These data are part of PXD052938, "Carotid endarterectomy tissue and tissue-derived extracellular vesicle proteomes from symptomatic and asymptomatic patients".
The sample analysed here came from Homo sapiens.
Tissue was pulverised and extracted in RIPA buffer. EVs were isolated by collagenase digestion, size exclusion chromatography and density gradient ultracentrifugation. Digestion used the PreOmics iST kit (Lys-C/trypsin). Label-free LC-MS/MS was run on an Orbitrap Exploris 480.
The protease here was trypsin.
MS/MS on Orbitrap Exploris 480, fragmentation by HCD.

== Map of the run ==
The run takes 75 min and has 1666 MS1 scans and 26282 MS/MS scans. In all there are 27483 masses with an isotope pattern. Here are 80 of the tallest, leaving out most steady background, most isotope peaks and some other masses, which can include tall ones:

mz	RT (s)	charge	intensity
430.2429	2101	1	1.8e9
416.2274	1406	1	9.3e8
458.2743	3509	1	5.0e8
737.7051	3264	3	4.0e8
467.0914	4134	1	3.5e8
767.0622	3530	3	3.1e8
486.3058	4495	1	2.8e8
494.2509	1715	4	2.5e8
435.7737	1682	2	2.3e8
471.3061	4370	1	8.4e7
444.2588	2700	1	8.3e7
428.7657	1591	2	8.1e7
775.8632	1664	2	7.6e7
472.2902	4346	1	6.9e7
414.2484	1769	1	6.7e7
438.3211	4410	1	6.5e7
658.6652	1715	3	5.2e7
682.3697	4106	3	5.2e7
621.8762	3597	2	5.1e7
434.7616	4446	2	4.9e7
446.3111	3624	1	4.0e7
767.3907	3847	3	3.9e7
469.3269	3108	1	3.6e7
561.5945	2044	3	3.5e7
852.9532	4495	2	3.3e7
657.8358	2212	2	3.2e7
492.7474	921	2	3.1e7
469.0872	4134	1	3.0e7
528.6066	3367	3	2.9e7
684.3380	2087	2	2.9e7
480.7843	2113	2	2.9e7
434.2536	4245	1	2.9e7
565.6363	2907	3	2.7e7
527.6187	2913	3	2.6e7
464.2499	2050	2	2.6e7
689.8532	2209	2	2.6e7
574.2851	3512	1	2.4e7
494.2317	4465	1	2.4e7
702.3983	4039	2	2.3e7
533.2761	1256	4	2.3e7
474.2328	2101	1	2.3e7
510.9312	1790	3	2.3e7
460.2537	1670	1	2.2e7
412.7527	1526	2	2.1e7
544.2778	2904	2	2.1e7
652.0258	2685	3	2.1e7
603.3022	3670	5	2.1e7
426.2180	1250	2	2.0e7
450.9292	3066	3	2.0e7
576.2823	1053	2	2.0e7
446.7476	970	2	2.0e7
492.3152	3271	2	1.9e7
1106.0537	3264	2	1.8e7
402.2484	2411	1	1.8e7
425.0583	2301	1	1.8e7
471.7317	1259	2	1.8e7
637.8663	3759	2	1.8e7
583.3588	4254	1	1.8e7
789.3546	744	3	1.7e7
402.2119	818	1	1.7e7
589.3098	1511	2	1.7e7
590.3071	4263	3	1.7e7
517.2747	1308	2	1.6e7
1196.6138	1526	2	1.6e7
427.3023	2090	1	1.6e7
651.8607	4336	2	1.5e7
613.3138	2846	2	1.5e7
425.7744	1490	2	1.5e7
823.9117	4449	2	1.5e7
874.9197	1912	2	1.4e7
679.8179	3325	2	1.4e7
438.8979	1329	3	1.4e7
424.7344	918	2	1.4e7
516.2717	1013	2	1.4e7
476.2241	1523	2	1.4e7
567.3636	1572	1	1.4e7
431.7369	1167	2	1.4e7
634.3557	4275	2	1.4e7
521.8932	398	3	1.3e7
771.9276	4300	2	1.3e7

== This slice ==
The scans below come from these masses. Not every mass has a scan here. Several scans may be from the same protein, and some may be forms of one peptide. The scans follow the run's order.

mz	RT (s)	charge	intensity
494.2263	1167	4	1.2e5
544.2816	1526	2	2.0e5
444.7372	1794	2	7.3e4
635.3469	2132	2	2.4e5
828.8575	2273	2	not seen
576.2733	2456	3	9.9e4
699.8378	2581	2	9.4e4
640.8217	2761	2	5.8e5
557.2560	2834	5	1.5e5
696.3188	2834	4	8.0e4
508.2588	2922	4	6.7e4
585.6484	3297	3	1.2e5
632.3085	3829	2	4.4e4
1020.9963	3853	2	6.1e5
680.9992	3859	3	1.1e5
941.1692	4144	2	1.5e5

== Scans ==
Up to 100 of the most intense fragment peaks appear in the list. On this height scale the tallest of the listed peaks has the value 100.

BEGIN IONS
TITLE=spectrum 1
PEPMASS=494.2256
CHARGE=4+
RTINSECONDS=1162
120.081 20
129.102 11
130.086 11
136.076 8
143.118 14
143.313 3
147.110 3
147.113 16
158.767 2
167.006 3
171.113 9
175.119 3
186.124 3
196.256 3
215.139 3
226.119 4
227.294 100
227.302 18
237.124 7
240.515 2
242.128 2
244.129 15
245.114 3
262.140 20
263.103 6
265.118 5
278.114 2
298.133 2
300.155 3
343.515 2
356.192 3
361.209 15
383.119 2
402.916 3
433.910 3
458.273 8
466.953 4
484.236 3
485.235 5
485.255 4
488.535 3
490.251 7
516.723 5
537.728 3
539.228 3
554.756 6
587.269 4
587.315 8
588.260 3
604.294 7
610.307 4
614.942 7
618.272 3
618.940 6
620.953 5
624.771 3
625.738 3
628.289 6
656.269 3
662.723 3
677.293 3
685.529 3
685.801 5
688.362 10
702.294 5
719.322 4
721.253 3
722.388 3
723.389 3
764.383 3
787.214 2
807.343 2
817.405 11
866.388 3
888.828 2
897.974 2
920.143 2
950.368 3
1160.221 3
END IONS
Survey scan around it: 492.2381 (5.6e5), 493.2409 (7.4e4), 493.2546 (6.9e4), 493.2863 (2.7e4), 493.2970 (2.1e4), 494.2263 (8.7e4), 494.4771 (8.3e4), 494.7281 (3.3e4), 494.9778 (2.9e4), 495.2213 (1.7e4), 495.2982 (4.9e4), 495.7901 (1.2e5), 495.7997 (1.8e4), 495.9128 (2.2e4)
Shortlist:
#1 NNHQEDKIEFDNEVDK (confident, 99%)
Protein: Receptor-type tyrosine-protein phosphatase C (PTPRC, P08575)
Identified fragments:
262.14: y2
120.08: immonium F
147.11: y1
244.13: y2-H2O
361.21: y3
130.09: y1-NH3
129.10: y1-H2O
490.25: y4
604.29: y5
554.76: b9 2+
628.29: b10 2+
702.29: y6-NH3
685.80: b11 2+
587.27: y5-NH3
719.32: y6
677.29: b11-NH3 2+
245.11: y2-NH3
721.25: b6-NH3
807.34: b13 2+

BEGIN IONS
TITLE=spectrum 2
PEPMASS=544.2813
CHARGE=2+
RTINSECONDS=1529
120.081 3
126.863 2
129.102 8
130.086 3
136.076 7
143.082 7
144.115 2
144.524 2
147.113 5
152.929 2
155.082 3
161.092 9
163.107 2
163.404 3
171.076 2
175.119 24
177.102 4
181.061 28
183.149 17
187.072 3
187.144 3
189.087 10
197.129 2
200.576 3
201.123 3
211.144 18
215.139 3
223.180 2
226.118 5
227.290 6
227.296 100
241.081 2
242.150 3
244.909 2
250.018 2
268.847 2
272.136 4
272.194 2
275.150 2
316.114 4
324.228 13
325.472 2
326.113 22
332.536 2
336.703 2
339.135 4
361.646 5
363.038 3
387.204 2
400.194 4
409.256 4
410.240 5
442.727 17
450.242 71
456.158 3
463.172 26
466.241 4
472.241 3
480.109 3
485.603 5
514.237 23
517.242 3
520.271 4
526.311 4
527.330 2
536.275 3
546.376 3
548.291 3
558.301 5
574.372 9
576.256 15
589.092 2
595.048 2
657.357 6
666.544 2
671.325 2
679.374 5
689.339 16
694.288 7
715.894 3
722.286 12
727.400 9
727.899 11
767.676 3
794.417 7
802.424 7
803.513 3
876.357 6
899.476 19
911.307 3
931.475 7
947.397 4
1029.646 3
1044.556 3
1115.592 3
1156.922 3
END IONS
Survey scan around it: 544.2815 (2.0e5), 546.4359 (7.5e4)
Shortlist:
#1 STPLLIHC[+47.9847]R (fairly confident, 90%)
Protein: Receptor-type tyrosine-protein phosphatase C (PTPRC, P08575)
Identified fragments:
450.24: y7 2+
463.17: y3
175.12: y1
326.11: y2
899.48: y7
689.34: y5
576.26: y4
324.23: internal-PLL
189.09: b2
574.37: internal-PLLIH
161.09: a2
802.42: y6
171.08: b2-H2O

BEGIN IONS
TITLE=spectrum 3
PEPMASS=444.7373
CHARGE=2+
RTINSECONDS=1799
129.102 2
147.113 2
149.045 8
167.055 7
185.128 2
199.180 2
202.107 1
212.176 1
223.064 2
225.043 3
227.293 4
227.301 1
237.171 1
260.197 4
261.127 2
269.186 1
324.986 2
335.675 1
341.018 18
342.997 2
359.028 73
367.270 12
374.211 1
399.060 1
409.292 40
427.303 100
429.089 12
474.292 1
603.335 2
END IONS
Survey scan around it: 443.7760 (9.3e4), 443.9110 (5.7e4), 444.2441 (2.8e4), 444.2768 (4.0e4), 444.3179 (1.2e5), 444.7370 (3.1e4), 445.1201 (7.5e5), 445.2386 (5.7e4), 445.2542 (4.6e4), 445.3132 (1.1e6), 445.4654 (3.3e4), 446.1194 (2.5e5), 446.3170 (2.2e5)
Shortlist:
#1 GDIEVDLK (leaning, 80%)
Protein: Receptor-type tyrosine-protein phosphatase C (PTPRC, P08575), if the peptide is right
Identified fragments:
260.20: y2
147.11: y1
603.34: y5
129.10: y1-H2O
474.29: y4

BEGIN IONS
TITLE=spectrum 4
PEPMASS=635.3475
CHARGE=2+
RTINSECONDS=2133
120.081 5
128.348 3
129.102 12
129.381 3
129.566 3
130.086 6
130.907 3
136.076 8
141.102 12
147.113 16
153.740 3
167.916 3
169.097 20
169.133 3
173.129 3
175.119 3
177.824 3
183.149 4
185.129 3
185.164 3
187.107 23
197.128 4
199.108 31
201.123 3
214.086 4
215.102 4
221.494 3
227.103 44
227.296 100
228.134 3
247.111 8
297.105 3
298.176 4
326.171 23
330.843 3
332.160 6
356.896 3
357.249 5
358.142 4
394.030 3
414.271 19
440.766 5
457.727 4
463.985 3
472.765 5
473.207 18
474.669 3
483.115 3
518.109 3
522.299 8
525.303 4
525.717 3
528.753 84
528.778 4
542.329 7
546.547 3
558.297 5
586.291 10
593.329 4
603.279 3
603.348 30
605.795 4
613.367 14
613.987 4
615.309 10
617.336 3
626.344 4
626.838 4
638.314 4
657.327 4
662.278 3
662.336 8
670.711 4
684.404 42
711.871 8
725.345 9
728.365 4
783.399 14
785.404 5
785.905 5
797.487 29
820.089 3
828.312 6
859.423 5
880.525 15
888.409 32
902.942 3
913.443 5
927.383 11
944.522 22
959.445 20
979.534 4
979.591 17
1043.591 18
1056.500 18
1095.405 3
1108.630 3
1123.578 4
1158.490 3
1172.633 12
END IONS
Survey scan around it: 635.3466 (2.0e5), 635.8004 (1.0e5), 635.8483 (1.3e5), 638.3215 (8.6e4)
Shortlist:
#1 PEVM[+15.9949]IAAQGPLK (confident, 99%)
Protein: Receptor-type tyrosine-protein phosphatase C (PTPRC, P08575)
Identified fragments:
227.10: b2
684.40: y7
199.11: a2
603.35: p-CH4SO 2+
797.49: y8
326.17: b3
944.52: y9
414.27: y4
1043.59: y10
473.21: b4
979.59: y10-CH4SO
147.11: y1
880.53: y9-CH4SO
613.37: y6
1172.63: y11
129.10: y1-H2O
586.29: b5
522.30: y10 2+
542.33: y5
130.09: y1-NH3
440.77: y9-CH4SO 2+
913.44: b9
472.77: y9 2+
558.30: a5
357.25: y3
525.30: y5-NH3
626.34: p-H2O 2+
728.37: b7
298.18: a3
657.33: b6
1123.58: b11
593.33: b6-CH4SO
626.84: p-NH3 2+
1108.63: y11-CH4SO

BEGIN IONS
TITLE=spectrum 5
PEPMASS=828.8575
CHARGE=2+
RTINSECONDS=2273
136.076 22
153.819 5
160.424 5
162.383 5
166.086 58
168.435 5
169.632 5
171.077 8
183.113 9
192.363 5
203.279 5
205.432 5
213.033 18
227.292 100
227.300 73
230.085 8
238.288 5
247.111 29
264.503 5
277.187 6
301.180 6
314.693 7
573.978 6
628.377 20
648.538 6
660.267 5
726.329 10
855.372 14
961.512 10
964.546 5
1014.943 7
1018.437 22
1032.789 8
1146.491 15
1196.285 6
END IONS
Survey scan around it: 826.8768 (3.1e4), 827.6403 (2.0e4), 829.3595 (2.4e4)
Shortlist:
#1 VM[+15.9949]YTQYEDESFTK (fairly confident, 90%)
Protein: Coagulation factor V (F5, P12259)
Identified fragments:
247.11: b2
1018.44: y8
136.08: immonium Y
1146.49: y9
855.37: y7
726.33: y6
183.11: b2-CH4SO

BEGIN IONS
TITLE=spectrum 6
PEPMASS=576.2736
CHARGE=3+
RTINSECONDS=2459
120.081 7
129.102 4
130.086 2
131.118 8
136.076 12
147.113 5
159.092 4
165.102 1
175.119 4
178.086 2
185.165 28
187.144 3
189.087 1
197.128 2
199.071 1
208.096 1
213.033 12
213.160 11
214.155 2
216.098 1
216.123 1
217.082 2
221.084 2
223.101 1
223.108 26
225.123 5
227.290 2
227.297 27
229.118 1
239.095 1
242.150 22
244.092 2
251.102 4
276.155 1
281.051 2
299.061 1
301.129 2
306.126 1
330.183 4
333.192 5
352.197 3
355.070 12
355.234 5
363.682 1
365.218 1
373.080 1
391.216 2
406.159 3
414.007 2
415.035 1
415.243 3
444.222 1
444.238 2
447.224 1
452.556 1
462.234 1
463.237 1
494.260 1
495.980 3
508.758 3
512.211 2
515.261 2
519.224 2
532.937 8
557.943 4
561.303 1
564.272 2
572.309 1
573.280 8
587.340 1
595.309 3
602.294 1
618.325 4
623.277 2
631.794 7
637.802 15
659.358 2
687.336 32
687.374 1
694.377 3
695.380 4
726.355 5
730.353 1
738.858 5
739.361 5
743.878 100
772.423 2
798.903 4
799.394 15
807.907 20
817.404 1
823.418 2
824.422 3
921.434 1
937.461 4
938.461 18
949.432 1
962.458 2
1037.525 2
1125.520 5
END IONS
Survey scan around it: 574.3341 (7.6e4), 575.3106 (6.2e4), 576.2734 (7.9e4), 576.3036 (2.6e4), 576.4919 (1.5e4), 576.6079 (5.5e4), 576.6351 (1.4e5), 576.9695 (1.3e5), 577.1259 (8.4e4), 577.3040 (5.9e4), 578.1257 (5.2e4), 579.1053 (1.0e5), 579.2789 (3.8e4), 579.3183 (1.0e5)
Shortlist:
#1 SYTIHYSEQGVEWK (confident, 99%)
Protein: Coagulation factor V (F5, P12259)
Identified fragments:
223.11: a2
136.08: immonium Y
631.79: y10 2+
1125.52: y9
739.36: y12 2+ isotope
333.19: y2
147.11: y1
738.86: y12 2+
159.09: immonium W
251.10: b2
618.33: y5
129.10: y1-H2O
130.09: y1-NH3
962.46: y8
623.28: y10-NH3 2+
561.30: y4
730.35: y12-NH3 2+
444.22: y3-H2O
602.29: b5
462.23: y3
447.22: b4-H2O

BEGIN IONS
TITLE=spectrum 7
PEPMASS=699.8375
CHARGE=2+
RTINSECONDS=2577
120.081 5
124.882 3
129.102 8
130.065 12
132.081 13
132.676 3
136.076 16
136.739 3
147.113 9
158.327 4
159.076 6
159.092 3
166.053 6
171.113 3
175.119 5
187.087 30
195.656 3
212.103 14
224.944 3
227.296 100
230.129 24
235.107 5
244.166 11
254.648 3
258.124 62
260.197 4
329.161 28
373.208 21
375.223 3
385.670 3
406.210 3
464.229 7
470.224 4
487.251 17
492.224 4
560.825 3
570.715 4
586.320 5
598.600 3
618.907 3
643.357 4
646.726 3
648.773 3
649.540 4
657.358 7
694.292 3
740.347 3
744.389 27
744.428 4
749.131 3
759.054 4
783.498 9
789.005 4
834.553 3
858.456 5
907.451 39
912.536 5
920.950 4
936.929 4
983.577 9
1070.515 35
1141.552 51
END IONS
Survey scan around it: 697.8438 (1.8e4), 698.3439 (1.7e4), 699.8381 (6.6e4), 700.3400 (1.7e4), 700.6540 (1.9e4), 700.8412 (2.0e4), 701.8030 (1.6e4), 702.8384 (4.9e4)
Shortlist:
#1 AWAYYSAVNPEK (confident, 99%)
Protein: Coagulation factor V (F5, P12259)
Identified fragments:
258.12: b2
1141.55: y10
907.45: y8
1070.52: y9
329.16: b3
744.39: y7
230.13: a2
373.21: y3
487.25: y4
136.08: immonium Y
212.10: internal-NP
147.11: y1
129.10: y1-H2O
657.36: y6
464.23: a4
159.08: internal-SA
235.11: internal-AY
586.32: y5
492.22: b4
470.22: y4-NH3
159.09: immonium W
171.11: internal-AV

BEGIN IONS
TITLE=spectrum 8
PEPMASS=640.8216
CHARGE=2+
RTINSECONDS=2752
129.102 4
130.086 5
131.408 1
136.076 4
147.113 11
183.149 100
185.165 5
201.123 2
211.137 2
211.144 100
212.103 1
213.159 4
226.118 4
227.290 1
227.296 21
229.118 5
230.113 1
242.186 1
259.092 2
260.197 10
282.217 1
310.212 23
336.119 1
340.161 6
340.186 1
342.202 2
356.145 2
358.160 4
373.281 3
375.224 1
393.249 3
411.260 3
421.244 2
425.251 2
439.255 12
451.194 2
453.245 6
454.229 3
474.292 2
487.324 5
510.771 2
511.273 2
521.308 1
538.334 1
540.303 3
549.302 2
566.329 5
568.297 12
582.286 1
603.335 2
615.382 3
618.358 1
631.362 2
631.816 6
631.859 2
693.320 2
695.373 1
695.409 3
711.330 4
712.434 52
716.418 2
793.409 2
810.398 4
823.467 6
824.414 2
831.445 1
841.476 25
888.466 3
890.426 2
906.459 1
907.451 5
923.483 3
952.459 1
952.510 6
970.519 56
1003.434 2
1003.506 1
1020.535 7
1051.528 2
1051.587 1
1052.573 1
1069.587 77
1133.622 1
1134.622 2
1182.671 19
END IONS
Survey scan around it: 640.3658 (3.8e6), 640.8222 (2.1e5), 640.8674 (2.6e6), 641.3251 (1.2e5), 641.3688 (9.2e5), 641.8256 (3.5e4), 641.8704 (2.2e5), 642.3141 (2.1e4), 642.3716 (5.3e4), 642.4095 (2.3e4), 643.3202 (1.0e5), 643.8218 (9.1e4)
Shortlist:
#1 QTYGDIEVDLK (fairly confident, 90%)
Protein: Receptor-type tyrosine-protein phosphatase C (PTPRC, P08575)
Identified fragments:
147.11: y1
260.20: y2
631.82: p-H2O 2+
130.09: y1-NH3
136.08: immonium Y
129.10: y1-H2O
888.47: y8
716.42: y6
1051.53: y9
1003.43: b9-H2O
474.29: y4
603.34: y5
242.19: y2-H2O
831.45: y7
230.11: b2
212.10: b2-H2O
375.22: y3

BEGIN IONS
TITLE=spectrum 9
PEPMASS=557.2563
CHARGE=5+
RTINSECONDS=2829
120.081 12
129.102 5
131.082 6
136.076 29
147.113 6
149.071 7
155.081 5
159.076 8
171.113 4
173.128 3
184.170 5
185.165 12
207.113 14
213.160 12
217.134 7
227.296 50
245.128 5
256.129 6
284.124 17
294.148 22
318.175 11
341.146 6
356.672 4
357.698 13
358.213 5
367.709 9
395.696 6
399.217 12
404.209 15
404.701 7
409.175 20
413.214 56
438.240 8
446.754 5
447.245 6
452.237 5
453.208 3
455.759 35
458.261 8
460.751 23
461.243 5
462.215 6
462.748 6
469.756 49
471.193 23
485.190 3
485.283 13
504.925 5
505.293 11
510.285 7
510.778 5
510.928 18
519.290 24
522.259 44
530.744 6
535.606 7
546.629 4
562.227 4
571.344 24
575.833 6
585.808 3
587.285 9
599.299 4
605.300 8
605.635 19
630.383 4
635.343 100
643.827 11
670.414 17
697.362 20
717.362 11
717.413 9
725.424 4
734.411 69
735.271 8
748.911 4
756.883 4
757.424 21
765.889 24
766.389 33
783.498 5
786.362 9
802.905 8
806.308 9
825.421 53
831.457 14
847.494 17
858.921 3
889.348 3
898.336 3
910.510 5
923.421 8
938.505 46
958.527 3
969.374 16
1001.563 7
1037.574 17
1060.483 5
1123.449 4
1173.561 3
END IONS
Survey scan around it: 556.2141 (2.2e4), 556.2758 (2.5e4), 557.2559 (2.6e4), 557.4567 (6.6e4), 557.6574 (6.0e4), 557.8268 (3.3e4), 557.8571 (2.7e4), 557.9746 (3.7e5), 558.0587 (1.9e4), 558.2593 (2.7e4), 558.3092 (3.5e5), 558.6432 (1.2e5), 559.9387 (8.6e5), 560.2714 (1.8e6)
Shortlist:
#1 AYFHN[+0.9840]GDYPGEPFILHHSTSYNSK (fairly confident, 90%)
Protein: Receptor-type tyrosine-protein phosphatase C (PTPRC, P08575)
Identified fragments:
766.39: y13 2+ isotope
136.08: immonium Y
765.89: y13 2+
510.93: y13 3+
969.37: b8
207.11: a2
120.08: immonium F
643.83: y11 2+
717.36: y12 2+
786.36: y7
806.31: b7
587.29: y10 2+
605.30: y16 3+
923.42: y8
147.11: y1
530.74: y9 2+
462.22: y8 2+
256.13: y4 2+
129.10: y1-H2O
1060.48: y9
562.23: b10 2+
756.88: y13-H2O 2+
1123.45: b10
858.92: y15 2+
453.21: y8-H2O 2+
485.19: b8 2+
1173.56: y10

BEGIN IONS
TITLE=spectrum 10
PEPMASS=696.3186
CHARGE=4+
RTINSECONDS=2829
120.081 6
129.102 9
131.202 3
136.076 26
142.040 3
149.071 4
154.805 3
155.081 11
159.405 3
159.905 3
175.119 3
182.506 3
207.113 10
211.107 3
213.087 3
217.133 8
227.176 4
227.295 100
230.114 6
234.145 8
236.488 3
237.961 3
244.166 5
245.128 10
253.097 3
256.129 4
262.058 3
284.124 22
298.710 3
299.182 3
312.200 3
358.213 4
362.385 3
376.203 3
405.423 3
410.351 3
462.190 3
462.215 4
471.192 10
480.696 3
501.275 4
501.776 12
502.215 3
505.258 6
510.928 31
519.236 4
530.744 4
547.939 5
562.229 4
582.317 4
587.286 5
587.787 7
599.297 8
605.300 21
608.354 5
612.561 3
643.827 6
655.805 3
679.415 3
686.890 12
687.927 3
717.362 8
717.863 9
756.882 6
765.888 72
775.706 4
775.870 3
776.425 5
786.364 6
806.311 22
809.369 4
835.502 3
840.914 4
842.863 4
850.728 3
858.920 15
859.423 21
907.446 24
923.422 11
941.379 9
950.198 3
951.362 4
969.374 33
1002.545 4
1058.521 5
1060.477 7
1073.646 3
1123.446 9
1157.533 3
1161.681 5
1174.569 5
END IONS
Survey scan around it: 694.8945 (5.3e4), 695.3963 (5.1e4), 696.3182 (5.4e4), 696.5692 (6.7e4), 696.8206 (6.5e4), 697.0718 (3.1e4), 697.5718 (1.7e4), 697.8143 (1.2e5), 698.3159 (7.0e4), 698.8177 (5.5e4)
The same neutral mass as scan 9, in a different charge state and at about the same time. Shared peaks include that scan's y9 2+, y10 2+, y11 2+, y12 2+, y13 2+, y13 3+, y15 2+ and y16 3+.
Shortlist:
#1 AYFHN[+0.9840]GDYPGEPFILHHSTSYNSK (fairly confident, 95%)
Protein: Receptor-type tyrosine-protein phosphatase C (PTPRC, P08575)
Identified fragments:
765.89: y13 2+
969.37: b8
510.93: y13 3+
136.08: immonium Y
907.45: y16 2+
806.31: b7
284.12: internal-PGE
859.42: y15 2+ isotope
605.30: y16 3+
858.92: y15 2+
155.08: internal-PG
923.42: y8
245.13: internal-PF
207.11: a2
941.38: a8
717.86: y12 2+ isotope
129.10: y1-H2O
1123.45: b10
217.13: internal-PF-CO
234.15: y2
717.36: y12 2+
587.79: y10 2+ isotope
1060.48: y9
756.88: y13-H2O 2+
120.08: immonium F
643.83: y11 2+
786.36: y7
587.29: y10 2+
608.35: internal-PFILH
358.21: internal-PFI
951.36: b8-H2O
562.23: b10 2+
227.18: internal-IL
530.74: y9 2+
256.13: y4 2+
519.24: b4
462.22: y8 2+

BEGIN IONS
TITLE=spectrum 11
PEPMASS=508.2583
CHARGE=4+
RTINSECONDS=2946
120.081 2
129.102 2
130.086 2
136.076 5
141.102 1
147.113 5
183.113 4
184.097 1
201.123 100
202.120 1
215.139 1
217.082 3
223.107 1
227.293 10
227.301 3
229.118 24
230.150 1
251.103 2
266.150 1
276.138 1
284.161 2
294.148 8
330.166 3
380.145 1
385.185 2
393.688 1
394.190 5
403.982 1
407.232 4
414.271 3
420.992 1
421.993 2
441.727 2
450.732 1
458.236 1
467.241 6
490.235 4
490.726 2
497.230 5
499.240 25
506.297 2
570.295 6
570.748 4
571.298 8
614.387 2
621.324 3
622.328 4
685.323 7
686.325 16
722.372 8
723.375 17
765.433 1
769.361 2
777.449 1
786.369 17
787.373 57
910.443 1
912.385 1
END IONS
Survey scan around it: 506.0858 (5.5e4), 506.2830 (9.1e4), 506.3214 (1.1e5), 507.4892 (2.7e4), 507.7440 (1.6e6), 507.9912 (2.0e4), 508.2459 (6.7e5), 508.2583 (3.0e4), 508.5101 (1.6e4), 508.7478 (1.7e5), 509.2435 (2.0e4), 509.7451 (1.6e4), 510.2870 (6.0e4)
Shortlist:
#1 SHEFHAINGM[+15.9949]IYSLPGLK (fairly confident, 90%)
Protein: Coagulation factor V (F5, P12259)
Identified fragments:
136.08: immonium Y
147.11: y1
497.23: b9 2+
570.75: b10 2+
414.27: y4
129.10: y1-H2O
130.09: y1-NH3
614.39: y6
120.08: immonium F
777.45: y7

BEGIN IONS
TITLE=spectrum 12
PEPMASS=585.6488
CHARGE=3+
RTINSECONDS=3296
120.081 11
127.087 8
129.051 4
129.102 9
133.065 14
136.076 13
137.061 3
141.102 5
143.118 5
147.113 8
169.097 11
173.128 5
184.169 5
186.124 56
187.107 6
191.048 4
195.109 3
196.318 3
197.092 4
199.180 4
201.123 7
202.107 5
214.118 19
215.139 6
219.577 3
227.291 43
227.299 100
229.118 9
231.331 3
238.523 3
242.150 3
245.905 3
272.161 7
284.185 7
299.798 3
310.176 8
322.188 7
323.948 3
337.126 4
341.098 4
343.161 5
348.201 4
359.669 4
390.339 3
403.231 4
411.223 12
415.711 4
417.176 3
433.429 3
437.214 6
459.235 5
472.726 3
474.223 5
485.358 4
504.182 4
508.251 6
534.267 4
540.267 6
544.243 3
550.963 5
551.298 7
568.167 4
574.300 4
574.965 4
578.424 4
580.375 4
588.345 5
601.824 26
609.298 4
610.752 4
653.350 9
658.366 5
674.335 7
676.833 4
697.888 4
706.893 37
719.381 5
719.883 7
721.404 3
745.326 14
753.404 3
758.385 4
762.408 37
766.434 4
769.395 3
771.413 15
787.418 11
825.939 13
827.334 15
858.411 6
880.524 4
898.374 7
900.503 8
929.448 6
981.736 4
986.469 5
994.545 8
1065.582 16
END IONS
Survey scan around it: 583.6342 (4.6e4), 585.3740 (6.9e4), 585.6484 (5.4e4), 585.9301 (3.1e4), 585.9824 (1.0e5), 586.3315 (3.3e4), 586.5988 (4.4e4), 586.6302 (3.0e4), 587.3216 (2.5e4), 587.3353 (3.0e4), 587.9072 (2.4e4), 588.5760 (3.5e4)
Shortlist:
#1 NVEPIHADILLETYK (confident, 99%)
Protein: Receptor-type tyrosine-protein phosphatase C (PTPRC, P08575)
Identified fragments:
186.12: a2
706.89: y12 2+
762.41: y13-H2O 2+
601.82: y10 2+
214.12: b2
1065.58: y9
771.41: y13 2+
136.08: immonium Y
411.22: y3
129.10: y1-H2O
653.35: y5
310.18: y2
994.55: y8
147.11: y1
322.19: internal-IHA
858.41: b8-H2O
437.21: internal-IHAD
540.27: y4
658.37: y11 2+
343.16: b3
197.09: b2-NH3
697.89: y12-H2O 2+
766.43: y6
348.20: internal-PIH
534.27: internal-PIHAD

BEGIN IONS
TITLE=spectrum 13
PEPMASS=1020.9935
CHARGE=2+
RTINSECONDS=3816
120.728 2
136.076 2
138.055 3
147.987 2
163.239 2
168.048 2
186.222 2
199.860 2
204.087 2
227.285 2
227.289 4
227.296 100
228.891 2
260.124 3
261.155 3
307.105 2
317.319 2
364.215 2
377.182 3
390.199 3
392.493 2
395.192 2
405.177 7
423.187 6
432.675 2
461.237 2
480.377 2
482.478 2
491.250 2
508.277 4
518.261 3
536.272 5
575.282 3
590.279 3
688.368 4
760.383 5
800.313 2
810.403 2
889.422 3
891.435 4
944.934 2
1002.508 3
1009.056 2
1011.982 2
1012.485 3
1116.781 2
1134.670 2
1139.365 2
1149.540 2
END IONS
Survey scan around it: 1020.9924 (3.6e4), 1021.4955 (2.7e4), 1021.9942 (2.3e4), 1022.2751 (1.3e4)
Shortlist:
#1 TGTYIGIDAM[+15.9949]LEGLEAENK (confident, 99%)
Protein: Receptor-type tyrosine-protein phosphatase C (PTPRC, P08575)
Identified fragments:
405.18: b4-H2O
423.19: b4
760.38: y7
536.27: b5
891.44: y16 2+
508.28: a5
688.37: b7-H2O
260.12: b3
889.42: y8
590.28: y5
575.28: y10 2+
1012.49: p-NH3 2+
1002.51: y9
518.26: b5-H2O
261.16: y2
390.20: y3
136.08: immonium Y
395.19: a4
1149.54: y10
461.24: y4
1011.98: p-H2O 2+

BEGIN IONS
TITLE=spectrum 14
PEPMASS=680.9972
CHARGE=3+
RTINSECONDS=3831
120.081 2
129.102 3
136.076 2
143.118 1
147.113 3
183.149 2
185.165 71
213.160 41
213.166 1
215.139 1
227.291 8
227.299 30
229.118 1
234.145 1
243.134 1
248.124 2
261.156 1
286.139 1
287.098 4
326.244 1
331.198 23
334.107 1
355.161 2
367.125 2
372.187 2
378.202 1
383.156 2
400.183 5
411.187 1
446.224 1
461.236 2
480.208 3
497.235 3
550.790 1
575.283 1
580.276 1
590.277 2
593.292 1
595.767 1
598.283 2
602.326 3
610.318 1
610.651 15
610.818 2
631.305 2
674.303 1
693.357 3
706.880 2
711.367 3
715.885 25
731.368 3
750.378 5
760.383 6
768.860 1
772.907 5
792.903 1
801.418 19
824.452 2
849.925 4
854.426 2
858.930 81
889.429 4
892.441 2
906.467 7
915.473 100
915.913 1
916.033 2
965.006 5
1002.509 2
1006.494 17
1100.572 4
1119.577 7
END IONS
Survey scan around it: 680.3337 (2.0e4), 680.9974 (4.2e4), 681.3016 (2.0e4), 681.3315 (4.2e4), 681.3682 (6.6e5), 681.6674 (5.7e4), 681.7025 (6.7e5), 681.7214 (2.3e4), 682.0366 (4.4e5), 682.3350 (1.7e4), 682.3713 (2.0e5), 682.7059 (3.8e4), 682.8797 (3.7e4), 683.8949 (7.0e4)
The same neutral mass as scan 13, at another charge and at about the same time. The peaks in common include scan 13's y2, y4, y5, y7, y8 and y9.
Shortlist:
#1 TGTYIGIDAM[+15.9949]LEGLEAENK (fairly confident, 90%)
Protein: Receptor-type tyrosine-protein phosphatase C (PTPRC, P08575)
Identified fragments:
760.38: y7
889.43: y8
147.11: y1
129.10: y1-H2O
372.19: y3-H2O
136.08: immonium Y
590.28: y5
1002.51: y9
892.44: b9
461.24: y4
593.29: b6
261.16: y2

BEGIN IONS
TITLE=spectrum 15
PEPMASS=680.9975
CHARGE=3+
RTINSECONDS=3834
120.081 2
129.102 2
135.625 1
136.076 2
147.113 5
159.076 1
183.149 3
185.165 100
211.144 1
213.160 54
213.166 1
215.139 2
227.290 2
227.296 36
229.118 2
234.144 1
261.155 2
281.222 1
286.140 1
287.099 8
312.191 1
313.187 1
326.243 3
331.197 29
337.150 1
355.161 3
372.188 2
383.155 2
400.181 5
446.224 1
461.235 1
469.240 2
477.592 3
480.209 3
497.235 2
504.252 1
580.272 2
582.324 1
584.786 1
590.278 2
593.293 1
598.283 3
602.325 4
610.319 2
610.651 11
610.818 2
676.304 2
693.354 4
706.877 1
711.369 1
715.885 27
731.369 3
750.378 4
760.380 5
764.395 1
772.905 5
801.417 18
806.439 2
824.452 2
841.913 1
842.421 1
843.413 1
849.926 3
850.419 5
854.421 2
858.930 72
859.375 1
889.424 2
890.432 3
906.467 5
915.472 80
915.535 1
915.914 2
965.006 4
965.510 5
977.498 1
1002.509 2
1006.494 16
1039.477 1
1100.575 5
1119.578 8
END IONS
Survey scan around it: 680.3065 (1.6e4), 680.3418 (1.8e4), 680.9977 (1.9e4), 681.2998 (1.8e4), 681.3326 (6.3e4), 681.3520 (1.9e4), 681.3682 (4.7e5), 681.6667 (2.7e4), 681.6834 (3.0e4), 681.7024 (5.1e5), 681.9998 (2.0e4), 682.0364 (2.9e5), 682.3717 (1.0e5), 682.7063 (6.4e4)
Same precursor as scan 14 and at about the same time. The peaks in common include that scan's b6, y1, y2, y4, y5, y7, y8 and y9.
Shortlist:
#1 TGTYIGIDAM[+15.9949]LEGLEAENK (fairly confident, 90%)
Protein: Receptor-type tyrosine-protein phosphatase C (PTPRC, P08575)
Identified fragments:
760.38: y7
147.11: y1
1002.51: y9
129.10: y1-H2O
136.08: immonium Y
889.42: y8
372.19: y3-H2O
261.16: y2
590.28: y5
461.24: y4
159.08: b2
1039.48: b10
593.29: b6

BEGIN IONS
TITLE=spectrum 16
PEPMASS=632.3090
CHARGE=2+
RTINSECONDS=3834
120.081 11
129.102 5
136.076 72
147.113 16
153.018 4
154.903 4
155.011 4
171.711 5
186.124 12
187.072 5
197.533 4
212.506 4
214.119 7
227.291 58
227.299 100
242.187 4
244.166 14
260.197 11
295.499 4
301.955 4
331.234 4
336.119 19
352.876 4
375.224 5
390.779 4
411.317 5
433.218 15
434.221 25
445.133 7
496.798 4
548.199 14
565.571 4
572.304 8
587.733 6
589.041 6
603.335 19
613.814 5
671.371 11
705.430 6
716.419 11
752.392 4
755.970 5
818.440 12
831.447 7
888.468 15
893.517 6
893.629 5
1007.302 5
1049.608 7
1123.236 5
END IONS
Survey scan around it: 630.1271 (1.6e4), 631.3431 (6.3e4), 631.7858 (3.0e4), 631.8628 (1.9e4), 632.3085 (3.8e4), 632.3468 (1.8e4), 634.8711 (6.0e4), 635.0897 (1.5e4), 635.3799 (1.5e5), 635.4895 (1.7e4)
Against scan 8, the neutral mass is about 17.03 Da lighter. Shared peaks include that scan's y1, y2, y3, y5, y6, y7 and y8.
Shortlist:
#1 [-17.0265]-QTYGDIEVDLK (confident, 99%)
Protein: Receptor-type tyrosine-protein phosphatase C (PTPRC, P08575)
Identified fragments:
136.08: immonium Y
336.12: internal-YGD
603.34: y5
147.11: y1
888.47: y8
548.20: b5
260.20: y2
716.42: y6
831.45: y7
129.10: y1-H2O
375.22: y3
242.19: y2-H2O

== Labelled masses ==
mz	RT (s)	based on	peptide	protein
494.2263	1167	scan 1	NNHQEDKIEFDNEVDK	PTPRC
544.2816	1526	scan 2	STPLLIHC[+47.9847]R	PTPRC
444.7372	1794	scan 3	GDIEVDLK (uncertain)	PTPRC, if the peptide is right
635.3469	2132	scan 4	PEVM[+15.9949]IAAQGPLK	PTPRC
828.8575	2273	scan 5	VM[+15.9949]YTQYEDESFTK	F5
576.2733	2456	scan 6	SYTIHYSEQGVEWK	F5
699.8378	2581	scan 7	AWAYYSAVNPEK	F5
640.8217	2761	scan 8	QTYGDIEVDLK	PTPRC
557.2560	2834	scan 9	AYFHN[+0.9840]GDYPGEPFILHHSTSYNSK	PTPRC
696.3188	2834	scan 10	AYFHN[+0.9840]GDYPGEPFILHHSTSYNSK	PTPRC
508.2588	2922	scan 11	SHEFHAINGM[+15.9949]IYSLPGLK	F5
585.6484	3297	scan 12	NVEPIHADILLETYK	PTPRC
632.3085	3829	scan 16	[-17.0265]-QTYGDIEVDLK	PTPRC
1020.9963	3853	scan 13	TGTYIGIDAM[+15.9949]LEGLEAENK	PTPRC
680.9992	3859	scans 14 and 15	TGTYIGIDAM[+15.9949]LEGLEAENK	PTPRC
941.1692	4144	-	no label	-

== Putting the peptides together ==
- Scans 1, 2, 4, 8, 9, 10, 12, 13, 14, 15 and 16: 7 peptides of Receptor-type tyrosine-protein phosphatase C (PTPRC, P08575). These scans cover residues 554-577, 629-643, 860-878, 1029-1040, 1081-1091, 1162-1170 and 1239-1254 of its 1306 residues. Scan 3 may belong here too.
- Scans 5, 6, 7 and 11: 4 peptides of Coagulation factor V (F5, P12259). These scans cover residues 394-406, 1727-1738, 1802-1819 and 2152-2165 of its 2224 residues.